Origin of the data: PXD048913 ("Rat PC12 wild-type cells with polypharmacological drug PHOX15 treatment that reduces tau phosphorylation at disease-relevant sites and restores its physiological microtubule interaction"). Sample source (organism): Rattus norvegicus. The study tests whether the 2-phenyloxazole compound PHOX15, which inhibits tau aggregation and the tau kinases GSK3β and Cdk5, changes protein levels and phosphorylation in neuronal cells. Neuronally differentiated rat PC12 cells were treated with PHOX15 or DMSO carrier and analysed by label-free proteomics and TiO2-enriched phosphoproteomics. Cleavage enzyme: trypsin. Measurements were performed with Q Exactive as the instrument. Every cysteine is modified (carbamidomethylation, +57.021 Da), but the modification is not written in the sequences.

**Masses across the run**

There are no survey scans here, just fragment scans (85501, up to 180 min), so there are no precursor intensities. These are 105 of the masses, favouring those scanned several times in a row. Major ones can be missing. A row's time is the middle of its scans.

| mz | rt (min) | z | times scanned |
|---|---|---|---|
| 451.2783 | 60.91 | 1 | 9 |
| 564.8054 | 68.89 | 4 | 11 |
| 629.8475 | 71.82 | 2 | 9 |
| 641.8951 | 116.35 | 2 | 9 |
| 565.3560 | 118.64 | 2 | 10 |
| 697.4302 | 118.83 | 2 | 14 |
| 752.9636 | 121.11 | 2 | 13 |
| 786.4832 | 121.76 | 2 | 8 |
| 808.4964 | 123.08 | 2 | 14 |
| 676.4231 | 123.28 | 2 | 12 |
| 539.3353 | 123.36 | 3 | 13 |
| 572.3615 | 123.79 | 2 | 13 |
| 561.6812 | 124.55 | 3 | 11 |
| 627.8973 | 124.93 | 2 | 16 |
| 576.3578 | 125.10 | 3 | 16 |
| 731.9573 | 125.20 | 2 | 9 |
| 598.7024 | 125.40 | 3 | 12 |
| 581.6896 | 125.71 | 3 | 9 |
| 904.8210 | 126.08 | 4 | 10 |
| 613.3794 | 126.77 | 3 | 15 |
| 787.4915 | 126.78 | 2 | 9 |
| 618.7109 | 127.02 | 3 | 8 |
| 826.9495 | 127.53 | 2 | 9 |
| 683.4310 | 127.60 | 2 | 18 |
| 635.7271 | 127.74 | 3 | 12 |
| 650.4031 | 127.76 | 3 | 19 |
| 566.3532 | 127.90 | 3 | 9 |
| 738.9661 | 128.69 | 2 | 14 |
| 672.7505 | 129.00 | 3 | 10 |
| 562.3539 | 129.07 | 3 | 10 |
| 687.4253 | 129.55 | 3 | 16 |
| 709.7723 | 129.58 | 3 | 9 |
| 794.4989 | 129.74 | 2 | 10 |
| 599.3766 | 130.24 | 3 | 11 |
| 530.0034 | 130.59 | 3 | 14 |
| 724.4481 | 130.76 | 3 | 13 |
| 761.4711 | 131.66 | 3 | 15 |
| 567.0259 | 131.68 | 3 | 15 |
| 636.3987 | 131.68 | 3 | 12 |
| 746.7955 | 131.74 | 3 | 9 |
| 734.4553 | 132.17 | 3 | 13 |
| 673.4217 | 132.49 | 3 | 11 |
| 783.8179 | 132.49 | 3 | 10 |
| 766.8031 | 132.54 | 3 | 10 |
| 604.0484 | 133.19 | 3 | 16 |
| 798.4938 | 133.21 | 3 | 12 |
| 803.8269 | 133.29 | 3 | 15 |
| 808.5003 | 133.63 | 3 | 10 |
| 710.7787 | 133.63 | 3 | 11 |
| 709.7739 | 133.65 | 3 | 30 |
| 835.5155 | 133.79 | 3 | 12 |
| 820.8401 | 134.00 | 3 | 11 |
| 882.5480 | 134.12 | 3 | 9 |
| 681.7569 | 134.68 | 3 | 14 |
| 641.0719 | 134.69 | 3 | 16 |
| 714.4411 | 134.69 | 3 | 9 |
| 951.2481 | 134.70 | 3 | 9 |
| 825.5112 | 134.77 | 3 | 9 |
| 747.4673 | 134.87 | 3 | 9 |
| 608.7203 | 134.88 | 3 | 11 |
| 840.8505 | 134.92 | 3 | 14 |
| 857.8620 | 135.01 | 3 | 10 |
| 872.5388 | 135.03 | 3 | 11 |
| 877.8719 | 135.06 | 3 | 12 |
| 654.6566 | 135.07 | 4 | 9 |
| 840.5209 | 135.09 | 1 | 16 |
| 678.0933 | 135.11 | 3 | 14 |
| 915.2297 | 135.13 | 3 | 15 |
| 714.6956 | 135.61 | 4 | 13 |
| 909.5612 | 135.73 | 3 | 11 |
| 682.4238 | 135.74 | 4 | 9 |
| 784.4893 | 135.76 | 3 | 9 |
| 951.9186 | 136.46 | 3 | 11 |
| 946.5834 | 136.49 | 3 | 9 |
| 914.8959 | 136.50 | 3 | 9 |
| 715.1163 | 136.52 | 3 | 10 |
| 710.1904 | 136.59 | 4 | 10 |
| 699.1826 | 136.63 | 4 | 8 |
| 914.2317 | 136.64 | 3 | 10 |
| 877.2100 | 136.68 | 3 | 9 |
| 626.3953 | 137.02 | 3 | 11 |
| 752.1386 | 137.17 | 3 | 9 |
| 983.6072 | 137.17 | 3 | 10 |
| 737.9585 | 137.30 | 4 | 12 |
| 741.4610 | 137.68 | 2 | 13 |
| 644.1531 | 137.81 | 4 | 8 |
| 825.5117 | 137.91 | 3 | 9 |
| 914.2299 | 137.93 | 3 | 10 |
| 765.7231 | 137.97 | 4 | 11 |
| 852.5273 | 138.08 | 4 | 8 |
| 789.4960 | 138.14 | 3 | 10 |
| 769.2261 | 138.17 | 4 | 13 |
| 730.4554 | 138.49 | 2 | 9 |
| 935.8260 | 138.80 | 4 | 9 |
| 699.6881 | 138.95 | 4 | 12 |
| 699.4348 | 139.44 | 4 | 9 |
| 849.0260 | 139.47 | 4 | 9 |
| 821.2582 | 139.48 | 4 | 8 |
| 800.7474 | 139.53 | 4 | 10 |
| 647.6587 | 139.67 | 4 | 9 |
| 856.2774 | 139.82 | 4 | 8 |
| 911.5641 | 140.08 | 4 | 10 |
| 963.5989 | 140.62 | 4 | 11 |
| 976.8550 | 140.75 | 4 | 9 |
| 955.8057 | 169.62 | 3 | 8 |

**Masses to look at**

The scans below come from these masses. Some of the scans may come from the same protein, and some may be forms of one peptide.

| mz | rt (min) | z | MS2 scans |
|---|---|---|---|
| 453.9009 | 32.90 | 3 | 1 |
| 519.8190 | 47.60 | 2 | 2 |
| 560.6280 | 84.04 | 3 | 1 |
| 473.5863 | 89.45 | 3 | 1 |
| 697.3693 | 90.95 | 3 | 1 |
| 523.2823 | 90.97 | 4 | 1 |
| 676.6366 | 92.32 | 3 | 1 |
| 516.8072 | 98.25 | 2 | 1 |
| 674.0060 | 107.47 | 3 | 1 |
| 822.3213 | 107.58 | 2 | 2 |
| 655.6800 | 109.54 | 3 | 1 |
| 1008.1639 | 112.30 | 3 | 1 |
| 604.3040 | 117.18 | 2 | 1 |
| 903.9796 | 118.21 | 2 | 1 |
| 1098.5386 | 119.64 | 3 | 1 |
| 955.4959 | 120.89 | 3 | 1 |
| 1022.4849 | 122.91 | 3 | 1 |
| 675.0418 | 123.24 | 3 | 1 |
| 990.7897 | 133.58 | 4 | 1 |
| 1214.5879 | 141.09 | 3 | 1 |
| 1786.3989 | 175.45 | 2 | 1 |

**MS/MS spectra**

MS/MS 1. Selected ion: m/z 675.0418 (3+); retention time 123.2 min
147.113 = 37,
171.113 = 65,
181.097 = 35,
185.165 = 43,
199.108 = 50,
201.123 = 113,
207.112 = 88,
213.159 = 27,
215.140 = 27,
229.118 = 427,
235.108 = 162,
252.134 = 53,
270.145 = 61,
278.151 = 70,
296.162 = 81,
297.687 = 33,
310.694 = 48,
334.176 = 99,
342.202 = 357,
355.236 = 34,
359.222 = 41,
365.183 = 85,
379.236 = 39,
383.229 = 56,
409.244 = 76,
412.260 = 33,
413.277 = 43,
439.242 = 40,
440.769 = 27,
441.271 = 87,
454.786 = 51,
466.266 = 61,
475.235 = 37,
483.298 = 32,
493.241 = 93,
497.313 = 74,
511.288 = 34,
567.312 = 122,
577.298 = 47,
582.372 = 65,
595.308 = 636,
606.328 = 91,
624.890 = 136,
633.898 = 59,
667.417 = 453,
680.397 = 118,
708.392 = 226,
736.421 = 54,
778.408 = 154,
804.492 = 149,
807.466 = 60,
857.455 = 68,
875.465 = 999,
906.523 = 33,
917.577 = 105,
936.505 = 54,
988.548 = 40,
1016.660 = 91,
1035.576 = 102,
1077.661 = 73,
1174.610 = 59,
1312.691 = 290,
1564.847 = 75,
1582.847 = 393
Annotation: y8+ at 875.465 | int PPTLGE at 595.308 | b2+ at 229.118 | y15+ at 1582.847 | b3+ at 342.202 | y7+ at 778.408 | a2+ at 201.123 | b10+ at 1035.576 | y4+ at 493.241 | y5+ at 606.328 | b4+ at 441.271 | y3+ at 365.183 | int PPT at 296.162 | int PPTL at 409.244 | y15-H2O+ at 1564.847 | y2+ at 278.151 | y8-H2O+ at 857.455 | int LG at 171.113 | int PPTLG at 466.266 | int PTA at 270.145 | y11+ at 1174.610 | int IPTA at 383.229 | b7+ at 736.421 | int PTA-H2O at 252.134 | int PT at 199.108 | a4+ at 413.277 | int LV-CO at 185.165 | y9+ at 988.548 | y4-H2O+ at 475.235 | y1+ at 147.113 | int PT-H2O at 181.097 | int PTAIQ at 511.288 | b9+ at 906.523 | int LV at 213.159 | int TL at 215.140
ID: VELVPPTLGEIPTAIQSMK
Chance of being right: 0.99
Protein: ATP synthase F(0) complex subunit g, mitochondrial (Atp5mg, Q6PDU7)

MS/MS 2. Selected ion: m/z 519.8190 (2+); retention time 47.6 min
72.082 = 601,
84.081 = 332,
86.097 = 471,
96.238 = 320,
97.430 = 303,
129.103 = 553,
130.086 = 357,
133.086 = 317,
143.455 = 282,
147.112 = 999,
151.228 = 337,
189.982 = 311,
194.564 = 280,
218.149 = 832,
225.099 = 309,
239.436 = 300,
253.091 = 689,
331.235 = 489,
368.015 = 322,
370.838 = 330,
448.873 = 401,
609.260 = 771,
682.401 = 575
Annotation: no assignments
ID: not identified

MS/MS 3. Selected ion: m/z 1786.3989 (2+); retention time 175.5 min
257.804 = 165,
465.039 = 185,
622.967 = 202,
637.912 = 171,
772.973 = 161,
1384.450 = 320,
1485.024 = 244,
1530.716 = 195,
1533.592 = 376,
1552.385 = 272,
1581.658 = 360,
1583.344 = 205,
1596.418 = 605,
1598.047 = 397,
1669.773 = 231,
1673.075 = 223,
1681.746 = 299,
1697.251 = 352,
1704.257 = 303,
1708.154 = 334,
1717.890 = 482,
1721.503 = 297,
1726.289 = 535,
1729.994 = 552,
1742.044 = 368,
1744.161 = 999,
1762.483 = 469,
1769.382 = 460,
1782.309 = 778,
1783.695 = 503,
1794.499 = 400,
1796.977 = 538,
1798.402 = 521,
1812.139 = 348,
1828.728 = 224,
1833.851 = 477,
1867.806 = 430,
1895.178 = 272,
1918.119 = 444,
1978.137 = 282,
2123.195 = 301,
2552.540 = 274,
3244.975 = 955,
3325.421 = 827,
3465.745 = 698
Annotation: no assignments
ID: no confident match

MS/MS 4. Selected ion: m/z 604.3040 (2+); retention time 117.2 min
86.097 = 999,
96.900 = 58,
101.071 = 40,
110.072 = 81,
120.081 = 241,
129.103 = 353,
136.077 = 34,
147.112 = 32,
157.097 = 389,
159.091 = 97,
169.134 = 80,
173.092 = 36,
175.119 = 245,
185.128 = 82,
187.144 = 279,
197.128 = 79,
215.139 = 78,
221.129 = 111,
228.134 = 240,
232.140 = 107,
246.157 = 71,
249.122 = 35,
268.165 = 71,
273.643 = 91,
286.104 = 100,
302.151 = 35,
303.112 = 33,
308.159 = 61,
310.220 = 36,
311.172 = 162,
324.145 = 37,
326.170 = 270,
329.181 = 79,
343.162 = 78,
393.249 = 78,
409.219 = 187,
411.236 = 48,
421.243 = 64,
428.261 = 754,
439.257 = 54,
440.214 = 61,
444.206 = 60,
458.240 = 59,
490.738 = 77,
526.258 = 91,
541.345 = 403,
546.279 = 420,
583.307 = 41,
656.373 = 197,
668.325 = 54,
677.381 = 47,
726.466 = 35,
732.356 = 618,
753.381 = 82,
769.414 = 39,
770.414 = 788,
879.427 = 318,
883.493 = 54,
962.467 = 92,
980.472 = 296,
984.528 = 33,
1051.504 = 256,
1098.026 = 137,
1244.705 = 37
Annotation: immonium L/I at 86.097 | y5+ at 732.356 | y4+ at 546.279 | b1+ at 157.097 | a1+ at 129.103 | y6+ at 879.427 | y7+ at 980.472 | y8+ at 1051.504 | y1+ at 175.119 | immonium F at 120.081 | b2+ at 228.134 | y3+ at 409.219 | b3-H2O+ at 311.172 | int TF-CO at 221.129 | immonium W at 159.091 | y4++ at 273.643 | y8++ at 526.258 | immonium H at 110.072 | b3+ at 329.181 | y7++ at 490.738 | y2+ at 246.157 | y6++ at 440.214 | b4-H2O+ at 458.240 | int WH at 324.145 | int AT at 173.092 | int TF at 249.122 | immonium Y at 136.077
ID: (+43.01)-LATFWHYAR
Chance of being right: 0.85
Protein: ATP synthase F(0) complex subunit g, mitochondrial (Atp5mg, Q6PDU7)

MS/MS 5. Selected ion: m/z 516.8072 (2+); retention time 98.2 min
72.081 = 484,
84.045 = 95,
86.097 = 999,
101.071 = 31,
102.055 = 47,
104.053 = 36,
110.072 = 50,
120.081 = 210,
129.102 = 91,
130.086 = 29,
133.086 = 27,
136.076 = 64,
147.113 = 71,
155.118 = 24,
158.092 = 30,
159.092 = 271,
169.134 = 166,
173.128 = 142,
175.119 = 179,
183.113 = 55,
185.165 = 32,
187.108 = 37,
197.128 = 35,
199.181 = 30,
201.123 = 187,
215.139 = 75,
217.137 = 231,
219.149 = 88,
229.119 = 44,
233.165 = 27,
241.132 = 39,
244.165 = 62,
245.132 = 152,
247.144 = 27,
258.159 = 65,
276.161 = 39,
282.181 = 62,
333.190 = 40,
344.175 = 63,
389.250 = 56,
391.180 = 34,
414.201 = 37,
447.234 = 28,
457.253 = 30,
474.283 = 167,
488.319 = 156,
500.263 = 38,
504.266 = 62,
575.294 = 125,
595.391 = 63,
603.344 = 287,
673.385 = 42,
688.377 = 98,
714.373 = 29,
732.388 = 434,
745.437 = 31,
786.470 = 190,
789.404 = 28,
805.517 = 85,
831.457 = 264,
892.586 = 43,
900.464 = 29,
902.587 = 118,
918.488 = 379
Annotation: immonium L/I at 86.097 | immonium V at 72.081 | immonium F at 120.081 | y7+ at 786.470 | immonium E-H2O at 84.045 | y1-H2O+ at 129.102 | a2+ at 219.149 | y1+ at 147.113 | immonium E at 102.055 | y6+ at 673.385 | int NVEA at 414.201 | b4-NH3+ at 457.253 | y1-NH3+ at 130.086 | b2+ at 247.144
ID: VFLNVEALK
Chance of being right: 0.90
Protein: DENN domain containing 10 (Dennd10, A0ABK0LUV8)

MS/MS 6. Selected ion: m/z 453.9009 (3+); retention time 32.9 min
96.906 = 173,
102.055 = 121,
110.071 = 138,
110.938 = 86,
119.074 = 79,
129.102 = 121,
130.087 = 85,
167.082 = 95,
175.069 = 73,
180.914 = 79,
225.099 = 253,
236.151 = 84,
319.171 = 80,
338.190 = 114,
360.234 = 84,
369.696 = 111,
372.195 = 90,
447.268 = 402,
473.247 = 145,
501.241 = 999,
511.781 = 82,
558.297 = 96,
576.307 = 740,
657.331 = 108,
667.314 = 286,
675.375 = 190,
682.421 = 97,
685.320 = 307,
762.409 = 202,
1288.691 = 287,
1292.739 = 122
Annotation: b5+ at 501.241 | y5+ at 576.307 | y4+ at 447.268 | b7+ at 685.320 | b7-H2O+ at 667.314 | y7+ at 762.409 | y6+ at 675.375 | a5+ at 473.247 | y1-H2O+ at 129.102 | immonium E at 102.055 | y6++ at 338.190 | a7+ at 657.331 | y5-H2O+ at 558.297 | b4+ at 372.195 | y1-NH3+ at 130.087 | y3+ at 360.234
ID: RASGEPSVESGRK
Chance of being right: 0.90
Protein: Dihydropyrimidinase-related protein 2 (Dpysl2, A0A8I6ANE0)

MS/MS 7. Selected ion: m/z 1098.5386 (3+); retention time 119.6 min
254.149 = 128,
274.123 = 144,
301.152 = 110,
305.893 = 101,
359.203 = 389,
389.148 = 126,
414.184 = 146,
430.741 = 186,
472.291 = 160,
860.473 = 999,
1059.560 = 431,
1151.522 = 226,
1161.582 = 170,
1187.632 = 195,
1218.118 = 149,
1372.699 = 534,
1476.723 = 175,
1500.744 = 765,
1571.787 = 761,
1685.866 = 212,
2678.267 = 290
Annotation: y8+ at 860.473 | y18+ at 1500.744 | y19+ at 1571.787 | y16+ at 1372.699 | y11+ at 1059.560 | y3+ at 359.203 | y28+ at 2678.267 | y13+ at 1187.632 | y8++ at 430.741 | y4+ at 472.291 | int CL at 274.123 | b3-H2O+ at 254.149 | int CLD at 389.148
ID: IASACLDELSCEFLLAGAGGAGAGAAPGPHLPSR
Chance of being right: 0.90
Protein: E2 ubiquitin-conjugating enzyme (Ube2q1, F7FI50)

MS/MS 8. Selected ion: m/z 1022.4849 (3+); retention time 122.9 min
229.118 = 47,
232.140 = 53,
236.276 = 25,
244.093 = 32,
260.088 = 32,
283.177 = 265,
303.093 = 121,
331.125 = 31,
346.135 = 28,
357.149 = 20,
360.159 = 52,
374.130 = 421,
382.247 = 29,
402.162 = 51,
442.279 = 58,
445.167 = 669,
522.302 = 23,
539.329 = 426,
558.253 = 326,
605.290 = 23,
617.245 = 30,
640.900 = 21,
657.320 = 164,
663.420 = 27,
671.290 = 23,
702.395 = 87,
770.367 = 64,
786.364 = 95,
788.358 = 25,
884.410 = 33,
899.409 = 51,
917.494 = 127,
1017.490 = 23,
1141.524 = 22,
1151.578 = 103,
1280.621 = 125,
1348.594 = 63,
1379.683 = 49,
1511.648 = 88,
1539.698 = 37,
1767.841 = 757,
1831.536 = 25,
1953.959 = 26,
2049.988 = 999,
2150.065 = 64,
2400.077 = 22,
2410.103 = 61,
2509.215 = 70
Annotation: y18+ at 2049.988 | y15+ at 1767.841 | b5+ at 445.167 | y5+ at 539.329 | b4+ at 374.130 | b6+ at 558.253 | int PGK at 283.177 | b7+ at 657.320 | y8+ at 917.494 | y11+ at 1280.621 | b3+ at 303.093 | y10+ at 1151.578 | b8+ at 786.364 | y6+ at 702.395 | y13++ at 770.367 | y4+ at 442.279 | y2+ at 232.140 | int VEM at 360.159 | y12+ at 1379.683 | int VE at 229.118 | y13+ at 1539.698 | y15++ at 884.410 | int GDA at 244.093 | int PMCVE at 617.245 | int VPGK at 382.247 | a4+ at 346.135 | y5-NH3+ at 522.302
ID: (+43.01)-SGDAAIVEMVPGKPMCVESFSQYPPLGR
Chance of being right: 0.90
Protein: Elongation factor 1-alpha 2 (Eef1a2, P62632)

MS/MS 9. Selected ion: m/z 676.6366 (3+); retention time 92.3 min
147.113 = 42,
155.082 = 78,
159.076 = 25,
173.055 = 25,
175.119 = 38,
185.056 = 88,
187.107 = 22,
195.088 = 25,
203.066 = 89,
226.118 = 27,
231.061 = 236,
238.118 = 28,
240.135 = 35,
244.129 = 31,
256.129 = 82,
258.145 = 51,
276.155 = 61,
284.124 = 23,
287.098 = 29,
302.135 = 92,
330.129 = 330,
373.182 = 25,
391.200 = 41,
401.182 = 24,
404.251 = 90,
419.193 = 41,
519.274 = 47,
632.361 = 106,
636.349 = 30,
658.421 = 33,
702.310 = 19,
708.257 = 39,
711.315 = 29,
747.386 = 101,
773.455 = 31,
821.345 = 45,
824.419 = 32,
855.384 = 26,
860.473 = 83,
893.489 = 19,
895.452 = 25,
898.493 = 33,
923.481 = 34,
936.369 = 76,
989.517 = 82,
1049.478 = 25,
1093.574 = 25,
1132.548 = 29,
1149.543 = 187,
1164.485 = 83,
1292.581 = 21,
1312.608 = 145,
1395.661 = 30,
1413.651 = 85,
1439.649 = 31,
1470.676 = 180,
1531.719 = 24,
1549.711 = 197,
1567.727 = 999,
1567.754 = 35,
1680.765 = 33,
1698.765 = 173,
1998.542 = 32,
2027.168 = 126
Annotation: y13+ at 1567.727 | b3+ at 330.129 | b2+ at 231.061 | y13-H2O+ at 1549.711 | y9+ at 1149.543 | y12+ at 1470.676 | y14+ at 1698.765 | y10+ at 1312.608 | y5+ at 632.361 | y6+ at 747.386 | a3+ at 302.135 | y3+ at 404.251 | a2+ at 203.066 | y11+ at 1413.651 | y7+ at 860.473 | int PGT at 256.129 | y8+ at 989.517 | int PG at 155.082 | y2+ at 276.155 | y2-H2O+ at 258.145 | y4+ at 519.274 | y1+ at 147.113 | int PGTY at 419.193 | y14-H2O+ at 1680.765 | int DK at 244.129 | int PGT-H2O at 238.118 | int GT at 159.076
ID: DDVMPGTYCEIDLDKEK
Chance of being right: 0.99
Protein: Transmembrane 9 superfamily member (Tm9sf3, D3ZUD8)

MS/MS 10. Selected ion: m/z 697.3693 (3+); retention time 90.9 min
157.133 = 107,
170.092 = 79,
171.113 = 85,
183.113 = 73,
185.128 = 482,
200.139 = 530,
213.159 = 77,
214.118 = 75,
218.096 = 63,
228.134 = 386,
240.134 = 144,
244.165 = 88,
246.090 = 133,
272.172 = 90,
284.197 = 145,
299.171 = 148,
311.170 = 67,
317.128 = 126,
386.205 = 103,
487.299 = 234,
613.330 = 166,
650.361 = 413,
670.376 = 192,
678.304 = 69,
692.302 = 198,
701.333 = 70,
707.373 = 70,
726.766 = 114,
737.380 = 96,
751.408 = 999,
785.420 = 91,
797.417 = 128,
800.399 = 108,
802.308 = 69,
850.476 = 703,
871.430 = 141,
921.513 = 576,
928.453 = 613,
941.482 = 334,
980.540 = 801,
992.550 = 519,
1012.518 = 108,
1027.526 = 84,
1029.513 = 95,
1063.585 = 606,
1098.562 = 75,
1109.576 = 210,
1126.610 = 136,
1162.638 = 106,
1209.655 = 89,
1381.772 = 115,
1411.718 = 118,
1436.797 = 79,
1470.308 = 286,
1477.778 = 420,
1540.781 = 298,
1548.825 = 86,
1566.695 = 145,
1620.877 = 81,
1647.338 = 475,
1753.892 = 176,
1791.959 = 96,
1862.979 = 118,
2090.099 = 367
Annotation: y6+ at 751.408 | y7+ at 850.476 | b9+ at 928.453 | y10+ at 1063.585 | y8+ at 921.513 | a2+ at 200.139 | y9+ at 992.550 | y14+ at 1477.778 | y5+ at 650.361 | b2+ at 228.134 | parent+ at 2090.099 | y4+ at 487.299 | b6+ at 613.330 | b3+ at 299.171 | b8+ at 797.417 | y18+ at 1862.979 | int ADKA at 386.205 | y17+ at 1791.959 | y2+ at 272.172 | y15+ at 1548.825 | int VA at 171.113 | b10+ at 1027.526 | b11+ at 1098.562 | int AAA at 214.118
ID: NLADKAPSMVAAAVTYSKPR
Chance of being right: 0.90
Protein: ATP synthase F(0) complex subunit g, mitochondrial (Atp5mg, Q6PDU7)
Looks chimeric with: IAVEPVNPSELPK/2 at m/z 696.89, with b2+ at 185.128 | y2+ at 244.165 | b3+ at 284.197 | y6+ at 670.376 | y9+ at 980.540 | y10+ at 1109.576

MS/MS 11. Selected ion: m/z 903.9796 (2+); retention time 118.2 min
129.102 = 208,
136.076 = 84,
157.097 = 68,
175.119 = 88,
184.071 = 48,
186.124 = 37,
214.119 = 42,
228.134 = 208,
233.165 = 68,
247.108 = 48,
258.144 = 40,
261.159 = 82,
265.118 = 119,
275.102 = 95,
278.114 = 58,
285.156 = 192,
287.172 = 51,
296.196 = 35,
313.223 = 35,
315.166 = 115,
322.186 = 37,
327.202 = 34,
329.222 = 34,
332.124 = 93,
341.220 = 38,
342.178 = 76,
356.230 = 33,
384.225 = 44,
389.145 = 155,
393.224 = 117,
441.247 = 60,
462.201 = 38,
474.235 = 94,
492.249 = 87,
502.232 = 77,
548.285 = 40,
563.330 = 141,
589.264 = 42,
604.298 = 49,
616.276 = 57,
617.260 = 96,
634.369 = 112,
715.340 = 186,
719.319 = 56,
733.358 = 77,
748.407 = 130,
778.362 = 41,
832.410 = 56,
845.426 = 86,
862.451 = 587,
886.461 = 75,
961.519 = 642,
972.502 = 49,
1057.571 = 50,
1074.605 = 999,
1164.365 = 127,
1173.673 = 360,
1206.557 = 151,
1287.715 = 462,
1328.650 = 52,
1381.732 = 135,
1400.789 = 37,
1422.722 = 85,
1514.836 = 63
Annotation: y10+ at 1074.605 | y9+ at 961.519 | y8+ at 862.451 | y12+ at 1287.715 | y11+ at 1173.673 | int LN at 228.134 | int GLN at 285.156 | b7-H2O+ at 715.340 | b4-H2O+ at 389.145 | y5+ at 563.330 | y7+ at 748.407 | a2+ at 265.118 | y3+ at 393.224 | y6+ at 634.369 | b6-NH3+ at 617.260 | b2-H2O+ at 275.102 | b3-H2O+ at 332.124 | y1+ at 175.119 | y8-NH3+ at 845.426 | immonium Y at 136.076 | b7+ at 733.358 | b5-H2O+ at 502.232 | int GGLN at 342.178 | y15+ at 1514.836 | int LVNN at 441.247 | int YGG at 278.114 | b6-H2O+ at 616.276 | y10-NH3+ at 1057.571 | int GLNV at 384.225 | int NV at 214.119 | y2+ at 322.186 | y13+ at 1400.789 | int NV-CO at 186.124 | int LNV at 327.202
ID: EYGGLNVLVNNAGIAFR
Chance of being right: 0.99
Protein: Carbonyl reductase [NADPH] 3 (Cbr3, B2GV72)

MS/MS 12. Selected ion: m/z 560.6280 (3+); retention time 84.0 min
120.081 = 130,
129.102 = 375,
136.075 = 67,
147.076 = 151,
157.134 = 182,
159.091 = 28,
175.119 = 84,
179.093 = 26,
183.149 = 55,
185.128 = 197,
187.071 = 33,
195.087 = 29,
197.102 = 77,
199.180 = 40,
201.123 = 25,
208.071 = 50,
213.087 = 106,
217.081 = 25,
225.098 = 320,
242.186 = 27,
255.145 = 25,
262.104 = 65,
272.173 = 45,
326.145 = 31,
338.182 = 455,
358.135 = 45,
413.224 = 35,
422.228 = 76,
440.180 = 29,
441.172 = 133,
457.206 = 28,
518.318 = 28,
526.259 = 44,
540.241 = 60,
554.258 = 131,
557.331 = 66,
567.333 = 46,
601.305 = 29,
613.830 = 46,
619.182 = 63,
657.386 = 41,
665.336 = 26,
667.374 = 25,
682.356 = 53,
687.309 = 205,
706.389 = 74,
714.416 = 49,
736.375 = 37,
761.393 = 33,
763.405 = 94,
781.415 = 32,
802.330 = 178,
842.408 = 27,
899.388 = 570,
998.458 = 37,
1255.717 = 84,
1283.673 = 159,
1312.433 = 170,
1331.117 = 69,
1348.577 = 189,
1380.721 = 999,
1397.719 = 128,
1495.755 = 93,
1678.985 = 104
Annotation: y12+ at 1380.721 | b2+ at 185.128 | a2+ at 157.134 | y11+ at 1283.673 | y13+ at 1495.755 | y1+ at 175.119 | y12-NH3++ at 682.356 | y10++ at 613.830 | y2+ at 272.173 | y2-NH3+ at 255.145
ID: ALDPGGELEREQLPR
Chance of being right: 0.90
Protein: Vacuolar ATPase assembly protein VMA12 (Vma12, Q5BK13)

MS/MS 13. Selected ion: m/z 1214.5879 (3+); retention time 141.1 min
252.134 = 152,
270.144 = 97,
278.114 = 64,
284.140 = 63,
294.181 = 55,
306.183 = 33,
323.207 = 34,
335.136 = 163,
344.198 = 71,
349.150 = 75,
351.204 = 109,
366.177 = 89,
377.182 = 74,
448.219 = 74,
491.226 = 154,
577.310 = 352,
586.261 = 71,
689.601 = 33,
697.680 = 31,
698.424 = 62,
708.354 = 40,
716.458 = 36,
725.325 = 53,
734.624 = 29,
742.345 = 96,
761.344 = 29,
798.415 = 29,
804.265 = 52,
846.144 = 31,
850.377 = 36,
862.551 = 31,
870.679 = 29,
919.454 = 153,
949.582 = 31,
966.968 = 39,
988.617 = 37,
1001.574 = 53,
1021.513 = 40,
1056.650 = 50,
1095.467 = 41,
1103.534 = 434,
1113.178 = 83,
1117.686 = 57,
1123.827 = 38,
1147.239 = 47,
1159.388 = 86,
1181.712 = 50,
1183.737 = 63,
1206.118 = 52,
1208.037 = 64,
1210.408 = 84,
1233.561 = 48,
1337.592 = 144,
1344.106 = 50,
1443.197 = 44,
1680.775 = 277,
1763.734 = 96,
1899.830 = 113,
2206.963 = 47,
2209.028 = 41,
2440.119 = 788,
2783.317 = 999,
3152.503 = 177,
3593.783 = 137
Annotation: y24+ at 2783.317 | y21+ at 2440.119 | b10+ at 1103.534 | y4+ at 577.310 | int GYN at 335.136 | b4+ at 491.226 | y7+ at 919.454 | int PAT-H2O at 252.134 | y16+ at 1899.830 | int PAT at 270.144 | b7-H2O+ at 742.345 | b3+ at 377.182 | int VPF at 344.198 | int YN at 278.114 | int PW at 284.140 | y2+ at 294.181 | y5+ at 708.354
ID: (+43.01)-IGYNPATVPFVPISGWHGDNMLEPSPNMPWFK
Chance of being right: 0.40
Protein: Elongation factor 1-alpha 2 (Eef1a2, P62632), if the peptide is right

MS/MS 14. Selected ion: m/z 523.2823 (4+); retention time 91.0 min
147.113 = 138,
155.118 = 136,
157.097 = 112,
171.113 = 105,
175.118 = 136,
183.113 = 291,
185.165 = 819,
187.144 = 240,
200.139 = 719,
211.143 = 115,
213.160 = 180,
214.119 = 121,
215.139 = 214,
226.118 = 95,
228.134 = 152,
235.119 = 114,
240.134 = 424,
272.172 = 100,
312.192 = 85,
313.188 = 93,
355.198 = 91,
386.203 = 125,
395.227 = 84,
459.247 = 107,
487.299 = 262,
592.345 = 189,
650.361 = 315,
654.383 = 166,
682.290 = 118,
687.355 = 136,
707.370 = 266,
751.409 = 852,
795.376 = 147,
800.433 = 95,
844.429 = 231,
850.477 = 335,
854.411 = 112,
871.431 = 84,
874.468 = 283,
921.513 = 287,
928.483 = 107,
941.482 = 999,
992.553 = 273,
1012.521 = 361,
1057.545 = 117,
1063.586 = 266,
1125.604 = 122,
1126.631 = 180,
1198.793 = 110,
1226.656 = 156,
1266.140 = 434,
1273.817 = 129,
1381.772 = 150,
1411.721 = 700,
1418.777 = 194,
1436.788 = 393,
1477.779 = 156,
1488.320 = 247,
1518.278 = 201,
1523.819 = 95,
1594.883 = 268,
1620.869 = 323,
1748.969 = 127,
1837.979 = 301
Same neutral mass as scan 10, in a different charge state and at about the same time. The peaks in common include that scan's y4+, y5+, y6+, y7+, y8+, y9+, y10+ and y14+.
Annotation: y6+ at 751.409 | a2+ at 200.139 | y7+ at 850.477 | y5+ at 650.361 | y8+ at 921.513 | y9+ at 992.553 | y10+ at 1063.586 | y4+ at 487.299 | y14+ at 1477.779 | b2+ at 228.134 | y1+ at 175.118 | int ADKA at 386.203 | int AAA at 214.119 | y2+ at 272.172 | int SKP at 313.188 | y10+++ at 355.198
ID: NLADKAPSMVAAAVTYSKPR
Chance of being right: 0.99
Protein: ATP synthase F(0) complex subunit g, mitochondrial (Atp5mg, Q6PDU7)

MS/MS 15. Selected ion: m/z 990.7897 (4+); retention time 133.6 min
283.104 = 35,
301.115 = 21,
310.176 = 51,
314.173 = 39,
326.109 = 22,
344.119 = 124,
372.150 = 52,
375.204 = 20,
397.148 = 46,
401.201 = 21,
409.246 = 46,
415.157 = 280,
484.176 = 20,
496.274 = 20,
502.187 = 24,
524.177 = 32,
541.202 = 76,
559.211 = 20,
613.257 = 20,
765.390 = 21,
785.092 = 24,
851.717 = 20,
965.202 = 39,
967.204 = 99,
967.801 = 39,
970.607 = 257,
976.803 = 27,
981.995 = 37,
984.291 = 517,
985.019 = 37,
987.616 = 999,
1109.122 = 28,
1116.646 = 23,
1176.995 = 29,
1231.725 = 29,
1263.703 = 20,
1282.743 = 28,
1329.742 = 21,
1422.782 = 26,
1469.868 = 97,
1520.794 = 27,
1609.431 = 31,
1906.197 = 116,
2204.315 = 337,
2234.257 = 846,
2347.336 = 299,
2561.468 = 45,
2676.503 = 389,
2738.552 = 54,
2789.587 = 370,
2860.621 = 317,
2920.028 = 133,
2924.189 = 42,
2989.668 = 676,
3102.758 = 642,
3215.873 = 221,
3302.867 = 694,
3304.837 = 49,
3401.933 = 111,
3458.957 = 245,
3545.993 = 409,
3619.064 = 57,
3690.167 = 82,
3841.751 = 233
Annotation: y19+ at 2234.257 | y29+ at 3302.867 | y26+ at 2989.668 | y27+ at 3102.758 | y32+ at 3545.993 | y23+ at 2676.503 | y24+ at 2789.587 | y25+ at 2860.621 | y20+ at 2347.336 | b4+ at 415.157 | y31+ at 3458.957 | b3+ at 344.119 | y30+ at 3401.933 | y12+ at 1469.868 | b6-H2O+ at 541.202 | y2+ at 310.176 | b4-H2O+ at 397.148 | y3+ at 409.246 | y22+ at 2561.468 | int LEA at 314.173 | y19-NH3++ at 1109.122 | b5+ at 502.187 | b3-H2O+ at 326.109 | y23-H2O++ at 1329.742 | int ALDT at 401.201 | b5-H2O+ at 484.176 | b6+ at 559.211
ID: (+43.01)-EGNASGVSLLEALDTILPPTRPTDKPLRLPLQDVYK
Chance of being right: 0.35
Protein: Elongation factor 1-alpha 2 (Eef1a2, P62632), if the peptide is right

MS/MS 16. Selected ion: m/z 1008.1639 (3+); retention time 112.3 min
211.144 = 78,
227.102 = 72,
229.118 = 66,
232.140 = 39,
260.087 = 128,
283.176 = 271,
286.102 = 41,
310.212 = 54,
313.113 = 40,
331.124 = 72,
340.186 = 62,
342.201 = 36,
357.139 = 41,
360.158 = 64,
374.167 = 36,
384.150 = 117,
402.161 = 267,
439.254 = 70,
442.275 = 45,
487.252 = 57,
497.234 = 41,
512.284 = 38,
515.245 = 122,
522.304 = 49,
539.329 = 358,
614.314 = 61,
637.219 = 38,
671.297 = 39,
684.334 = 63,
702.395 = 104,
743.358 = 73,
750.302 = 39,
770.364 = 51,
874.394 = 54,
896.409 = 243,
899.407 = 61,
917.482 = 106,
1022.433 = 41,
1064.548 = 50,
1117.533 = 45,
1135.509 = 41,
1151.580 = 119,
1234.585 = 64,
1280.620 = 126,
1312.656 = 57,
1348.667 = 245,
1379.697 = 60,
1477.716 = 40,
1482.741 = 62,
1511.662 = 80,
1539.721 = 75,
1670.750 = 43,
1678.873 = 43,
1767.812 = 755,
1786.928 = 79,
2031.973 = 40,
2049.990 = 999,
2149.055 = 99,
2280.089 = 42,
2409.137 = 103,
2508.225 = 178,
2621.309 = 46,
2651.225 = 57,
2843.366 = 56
Compared with scan 8, this peptide measures about 42.96 Da lighter. The peaks in common include scan 8's y8+, y10+, y11+, y12+, y13+, y13++, y15+ and y18+.
Annotation: y18+ at 2049.990 | y15+ at 1767.812 | y5+ at 539.329 | int PGK at 283.176 | b5+ at 402.161 | y22+ at 2508.225 | b3+ at 260.087 | y11+ at 1280.620 | b6+ at 515.245 | y10+ at 1151.580 | b5-H2O+ at 384.150 | y8+ at 917.482 | y6+ at 702.395 | y21+ at 2409.137 | y19+ at 2149.055 | int PL at 211.144 | y13+ at 1539.721 | b8+ at 743.358 | b4+ at 331.124 | int VE at 229.118 | int VEM at 360.158 | b7+ at 614.314 | y12+ at 1379.697 | a6+ at 487.252 | b9+ at 874.394 | y13++ at 770.364 | y9+ at 1064.548 | y5-NH3+ at 522.304 | y23+ at 2621.309 | y4+ at 442.275 | y14+ at 1670.750 | y20+ at 2280.089 | b6-H2O+ at 497.234 | y18-H2O+ at 2031.973 | b4-H2O+ at 313.113 | int PGKPMC at 671.297 | y2+ at 232.140 | int IVE at 342.201 | a5+ at 374.167
ID: SGDAAIVEMVPGKPMCVESFSQYPPLGR
Chance of being right: 0.90
Protein: Elongation factor 1-alpha 2 (Eef1a2, P62632)
Looks chimeric with: YASICQQNGIVPIVEPEILPDGDHDLK/3 at m/z 1007.51, with y4+ at 512.284 | y6+ at 684.334 | y8+ at 896.409 | b9+ at 1022.433 | b11+ at 1234.585 | y12+ at 1348.667 | y13+ at 1477.716 | y16+ at 1786.928

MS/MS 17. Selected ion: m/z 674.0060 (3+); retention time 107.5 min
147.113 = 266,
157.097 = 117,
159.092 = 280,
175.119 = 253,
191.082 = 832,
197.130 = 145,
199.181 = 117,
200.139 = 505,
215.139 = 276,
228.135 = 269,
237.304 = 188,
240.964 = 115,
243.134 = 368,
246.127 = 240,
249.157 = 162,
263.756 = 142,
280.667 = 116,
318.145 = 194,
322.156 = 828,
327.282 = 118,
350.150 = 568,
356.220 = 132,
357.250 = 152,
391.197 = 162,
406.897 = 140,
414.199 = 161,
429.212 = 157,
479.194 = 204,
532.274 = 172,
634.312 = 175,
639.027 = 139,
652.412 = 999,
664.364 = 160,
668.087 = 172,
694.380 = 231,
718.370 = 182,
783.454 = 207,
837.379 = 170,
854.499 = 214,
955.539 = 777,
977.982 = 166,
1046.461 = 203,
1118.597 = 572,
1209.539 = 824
Annotation: no assignments
ID: unidentified
A peptide near this m/z would explain some peaks: NLYTAMPLPIGR/2 at m/z 673.37, with y1+ at 175.119 | b2+ at 228.135 | b3+ at 391.197 | y6+ at 652.412 | y7+ at 783.454 | y9+ at 955.539 | y10+ at 1118.597

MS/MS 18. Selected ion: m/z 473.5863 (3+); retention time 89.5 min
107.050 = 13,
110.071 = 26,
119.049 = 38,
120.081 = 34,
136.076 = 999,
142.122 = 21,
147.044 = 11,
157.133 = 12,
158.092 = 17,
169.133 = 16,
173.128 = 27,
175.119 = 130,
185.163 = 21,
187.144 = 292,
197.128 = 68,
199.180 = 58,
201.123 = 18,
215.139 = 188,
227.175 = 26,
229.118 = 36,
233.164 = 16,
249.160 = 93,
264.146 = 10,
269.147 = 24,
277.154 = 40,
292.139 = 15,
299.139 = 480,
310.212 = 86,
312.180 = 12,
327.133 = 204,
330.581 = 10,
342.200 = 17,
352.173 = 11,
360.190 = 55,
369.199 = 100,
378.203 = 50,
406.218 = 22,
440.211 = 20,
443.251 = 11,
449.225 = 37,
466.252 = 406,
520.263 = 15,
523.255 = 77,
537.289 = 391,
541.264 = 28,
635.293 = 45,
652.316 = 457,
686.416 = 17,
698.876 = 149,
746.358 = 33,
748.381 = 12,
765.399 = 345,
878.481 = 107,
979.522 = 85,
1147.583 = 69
Annotation: immonium Y at 136.076 | a2+ at 299.139 | y6+ at 652.316 | y4+ at 466.252 | y5+ at 537.289 | y7+ at 765.399 | int IT-CO at 187.144 | b2+ at 327.133 | int IT at 215.139 | y1+ at 175.119 | y8+ at 878.481 | y3+ at 369.199 | int YI-CO at 249.160 | y9+ at 979.522 | b4-H2O+ at 523.255 | int IT-H2O at 197.128 | int II-CO at 199.180 | int YIT-H2O at 360.190 | int YIT at 378.203 | y6-NH3+ at 635.293 | int YI at 277.154 | y4-NH3+ at 449.225 | int ID at 229.118 | b4+ at 541.264 | int II at 227.175 | immonium H at 110.071 | y5++ at 269.147 | int ID-CO at 201.123 | y1-NH3+ at 158.092 | int IID at 342.200 | int PGH at 292.139 | y5-NH3+ at 520.263 | y2+ at 312.180 | int TIID at 443.251 | y3-NH3+ at 352.173
ID: YYITIIDAPGHR
Chance of being right: 0.99
Protein: Elongation factor 1-alpha 2 (Eef1a2, P62632)

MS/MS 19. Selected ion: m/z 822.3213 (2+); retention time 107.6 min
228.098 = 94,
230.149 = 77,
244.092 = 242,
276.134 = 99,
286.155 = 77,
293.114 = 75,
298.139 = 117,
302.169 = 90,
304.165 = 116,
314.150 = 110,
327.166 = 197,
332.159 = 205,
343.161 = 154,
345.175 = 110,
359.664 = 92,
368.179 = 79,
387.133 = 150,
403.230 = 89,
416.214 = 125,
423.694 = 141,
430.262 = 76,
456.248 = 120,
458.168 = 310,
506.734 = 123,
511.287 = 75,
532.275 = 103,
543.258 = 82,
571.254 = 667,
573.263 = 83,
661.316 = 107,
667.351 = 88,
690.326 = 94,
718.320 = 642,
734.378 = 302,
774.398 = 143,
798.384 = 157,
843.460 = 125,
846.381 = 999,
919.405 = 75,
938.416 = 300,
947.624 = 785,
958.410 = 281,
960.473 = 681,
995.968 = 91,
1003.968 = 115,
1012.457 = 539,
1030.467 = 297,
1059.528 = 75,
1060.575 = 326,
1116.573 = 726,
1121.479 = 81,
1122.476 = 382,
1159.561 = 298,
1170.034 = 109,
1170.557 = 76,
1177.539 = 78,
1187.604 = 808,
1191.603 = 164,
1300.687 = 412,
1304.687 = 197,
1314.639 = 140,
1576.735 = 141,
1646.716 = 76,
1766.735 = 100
Annotation: y7+ at 958.410 | y6+ at 798.384 | y5+ at 667.351 | y8+ at 1121.479
ID: DDYEYCMSEYLR
Chance of being right: 0.90
Protein: Geranylgeranyl transferase type-2 subunit beta (Rabggtb, Q08603)
Looks chimeric with: GTSVIAGVWLEEAGQK/2 at m/z 822.93, with b4+ at 345.175 | y4+ at 403.230 | y5+ at 532.275 | y6+ at 661.316 | y7+ at 774.398 | y8+ at 960.473 | y10+ at 1116.573 | y11+ at 1187.604 | y12+ at 1300.687

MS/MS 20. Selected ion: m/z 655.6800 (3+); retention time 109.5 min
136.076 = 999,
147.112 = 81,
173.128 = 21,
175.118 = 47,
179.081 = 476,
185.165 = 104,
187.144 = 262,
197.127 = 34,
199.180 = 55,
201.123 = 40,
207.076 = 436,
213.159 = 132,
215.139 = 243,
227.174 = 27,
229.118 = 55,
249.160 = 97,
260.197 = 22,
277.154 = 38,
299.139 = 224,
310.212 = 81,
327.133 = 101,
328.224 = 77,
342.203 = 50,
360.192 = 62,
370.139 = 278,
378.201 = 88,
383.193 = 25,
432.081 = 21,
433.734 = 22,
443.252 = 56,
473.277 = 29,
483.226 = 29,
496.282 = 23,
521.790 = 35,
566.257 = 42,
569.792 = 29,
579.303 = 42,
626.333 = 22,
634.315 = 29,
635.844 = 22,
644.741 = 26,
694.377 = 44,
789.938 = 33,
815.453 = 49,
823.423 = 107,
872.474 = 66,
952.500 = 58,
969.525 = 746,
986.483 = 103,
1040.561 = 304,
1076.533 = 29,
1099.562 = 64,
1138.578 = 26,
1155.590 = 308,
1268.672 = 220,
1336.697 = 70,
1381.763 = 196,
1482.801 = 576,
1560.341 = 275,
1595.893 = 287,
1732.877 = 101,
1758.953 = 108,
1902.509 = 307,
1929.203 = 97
Annotation: immonium Y at 136.076 | y8+ at 969.525 | y13+ at 1482.801 | a1+ at 179.081 | b1+ at 207.076 | y10+ at 1155.590 | y9+ at 1040.561 | y14+ at 1595.893 | b2+ at 370.139 | int IT-CO at 187.144 | int IT at 215.139 | y11+ at 1268.672 | y12+ at 1381.763 | y15+ at 1758.953 | int YI-CO at 249.160 | int YIT at 378.201 | y1+ at 147.112 | int ITI-H2O at 310.212 | int ITI at 328.224 | y7+ at 872.474 | int YIT-H2O at 360.192 | y8-NH3+ at 952.500 | int TIID at 443.252 | int ID at 229.118 | int II-CO at 199.180 | int IID at 342.203 | y6+ at 815.453 | b4-H2O+ at 566.257 | int ID-CO at 201.123 | int YI at 277.154 | int IT-H2O at 197.127 | y14-NH3++ at 789.938 | y10-NH3++ at 569.792 | b3+ at 483.226 | int II at 227.174 | y2+ at 260.197 | y11-NH3++ at 626.333
ID: (+43.01)-YYITIIDAPGHRDFIK
Chance of being right: 0.85
Protein: Elongation factor 1-alpha 2 (Eef1a2, P62632)

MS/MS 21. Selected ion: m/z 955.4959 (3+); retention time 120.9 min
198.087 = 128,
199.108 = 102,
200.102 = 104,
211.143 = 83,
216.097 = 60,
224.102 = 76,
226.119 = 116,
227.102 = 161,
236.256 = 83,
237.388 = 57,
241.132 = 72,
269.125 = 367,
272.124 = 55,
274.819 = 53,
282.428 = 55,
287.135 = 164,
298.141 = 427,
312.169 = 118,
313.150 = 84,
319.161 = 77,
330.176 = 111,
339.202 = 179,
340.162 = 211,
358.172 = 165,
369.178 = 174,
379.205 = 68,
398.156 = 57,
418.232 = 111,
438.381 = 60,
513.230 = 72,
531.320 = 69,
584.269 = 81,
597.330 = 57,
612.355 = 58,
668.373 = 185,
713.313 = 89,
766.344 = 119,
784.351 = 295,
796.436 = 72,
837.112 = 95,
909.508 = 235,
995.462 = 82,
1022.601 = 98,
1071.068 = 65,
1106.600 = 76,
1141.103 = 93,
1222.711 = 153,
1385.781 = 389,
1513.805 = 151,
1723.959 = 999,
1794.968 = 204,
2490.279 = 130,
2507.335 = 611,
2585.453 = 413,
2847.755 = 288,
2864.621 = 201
Annotation: y15+ at 1723.959 | y24+ at 2507.335 | int APE at 298.141 | y12+ at 1385.781 | b4-H2O+ at 269.125 | y8+ at 909.508 | b5-H2O+ at 340.162 | y6+ at 668.373 | int PLQ at 339.202 | int APEA at 369.178 | b5+ at 358.172 | b4+ at 287.135 | int PE at 227.102 | y11+ at 1222.711 | y24-NH3+ at 2490.279 | int GAS-H2O at 198.087 | y4+ at 418.232 | a5+ at 330.176 | b3+ at 200.102 | int PE-CO at 199.108 | y9+ at 1022.601 | y22++ at 1141.103 | int PL at 211.143 | b7+ at 584.269 | y3+ at 319.161 | int PEAAGS at 513.230 | y7+ at 796.436 | y5+ at 531.320 | int GAS at 216.097 | int EAA at 272.124
ID: AGASAPEAAGSAEAPLQYSLLLQHLVGDK
Chance of being right: 0.99
Protein: Mitochondrial import inner membrane translocase subunit Tim22 (Timm22, Q9JKW1)

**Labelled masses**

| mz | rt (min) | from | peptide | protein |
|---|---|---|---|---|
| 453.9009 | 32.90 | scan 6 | RASGEPSVESGRK | Dpysl2 |
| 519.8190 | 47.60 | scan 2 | unassigned | - |
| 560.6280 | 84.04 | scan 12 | ALDPGGELEREQLPR | Vma12 |
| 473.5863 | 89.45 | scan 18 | YYITIIDAPGHR | Eef1a2 |
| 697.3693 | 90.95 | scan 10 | NLADKAPSMVAAAVTYSKPR | Atp5mg |
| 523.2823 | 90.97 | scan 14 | NLADKAPSMVAAAVTYSKPR | Atp5mg |
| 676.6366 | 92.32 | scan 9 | DDVMPGTYCEIDLDKEK | Tm9sf3 |
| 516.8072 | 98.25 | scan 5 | VFLNVEALK | Dennd10 |
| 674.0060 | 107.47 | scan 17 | unassigned | - |
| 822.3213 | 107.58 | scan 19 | DDYEYCMSEYLR | Rabggtb |
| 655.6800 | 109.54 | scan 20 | (+43.01)-YYITIIDAPGHRDFIK | Eef1a2 |
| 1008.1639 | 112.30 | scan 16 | SGDAAIVEMVPGKPMCVESFSQYPPLGR | Eef1a2 |
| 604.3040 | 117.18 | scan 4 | (+43.01)-LATFWHYAR | Atp5mg |
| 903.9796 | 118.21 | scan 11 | EYGGLNVLVNNAGIAFR | Cbr3 |
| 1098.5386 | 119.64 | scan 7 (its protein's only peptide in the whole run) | IASACLDELSCEFLLAGAGGAGAGAAPGPHLPSR | Ube2q1 (rests on one peptide) |
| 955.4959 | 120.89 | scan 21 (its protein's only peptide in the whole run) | AGASAPEAAGSAEAPLQYSLLLQHLVGDK | Timm22 (rests on one peptide) |
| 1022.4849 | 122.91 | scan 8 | (+43.01)-SGDAAIVEMVPGKPMCVESFSQYPPLGR | Eef1a2 |
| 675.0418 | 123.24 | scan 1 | VELVPPTLGEIPTAIQSMK | Atp5mg |
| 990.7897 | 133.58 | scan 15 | (+43.01)-EGNASGVSLLEALDTILPPTRPTDKPLRLPLQDVYK (only a guess) | Eef1a2, if the peptide is right |
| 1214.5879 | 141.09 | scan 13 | (+43.01)-IGYNPATVPFVPISGWHGDNMLEPSPNMPWFK (only a guess) | Eef1a2, if the peptide is right |
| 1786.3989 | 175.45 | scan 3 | unassigned | - |

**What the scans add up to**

- Scans 1, 4, 10 and 14: 3 peptides of ATP synthase F(0) complex subunit g, mitochondrial (Atp5mg, Q6PDU7). These scans cover residues 7-54 of its 103 residues.
- Scans 8, 16, 18 and 20: 3 peptides of Elongation factor 1-alpha 2 (Eef1a2, P62632). These scans cover residues 85-100 and 396-423 of its 463 residues. Scans 13 and 15 may belong here too.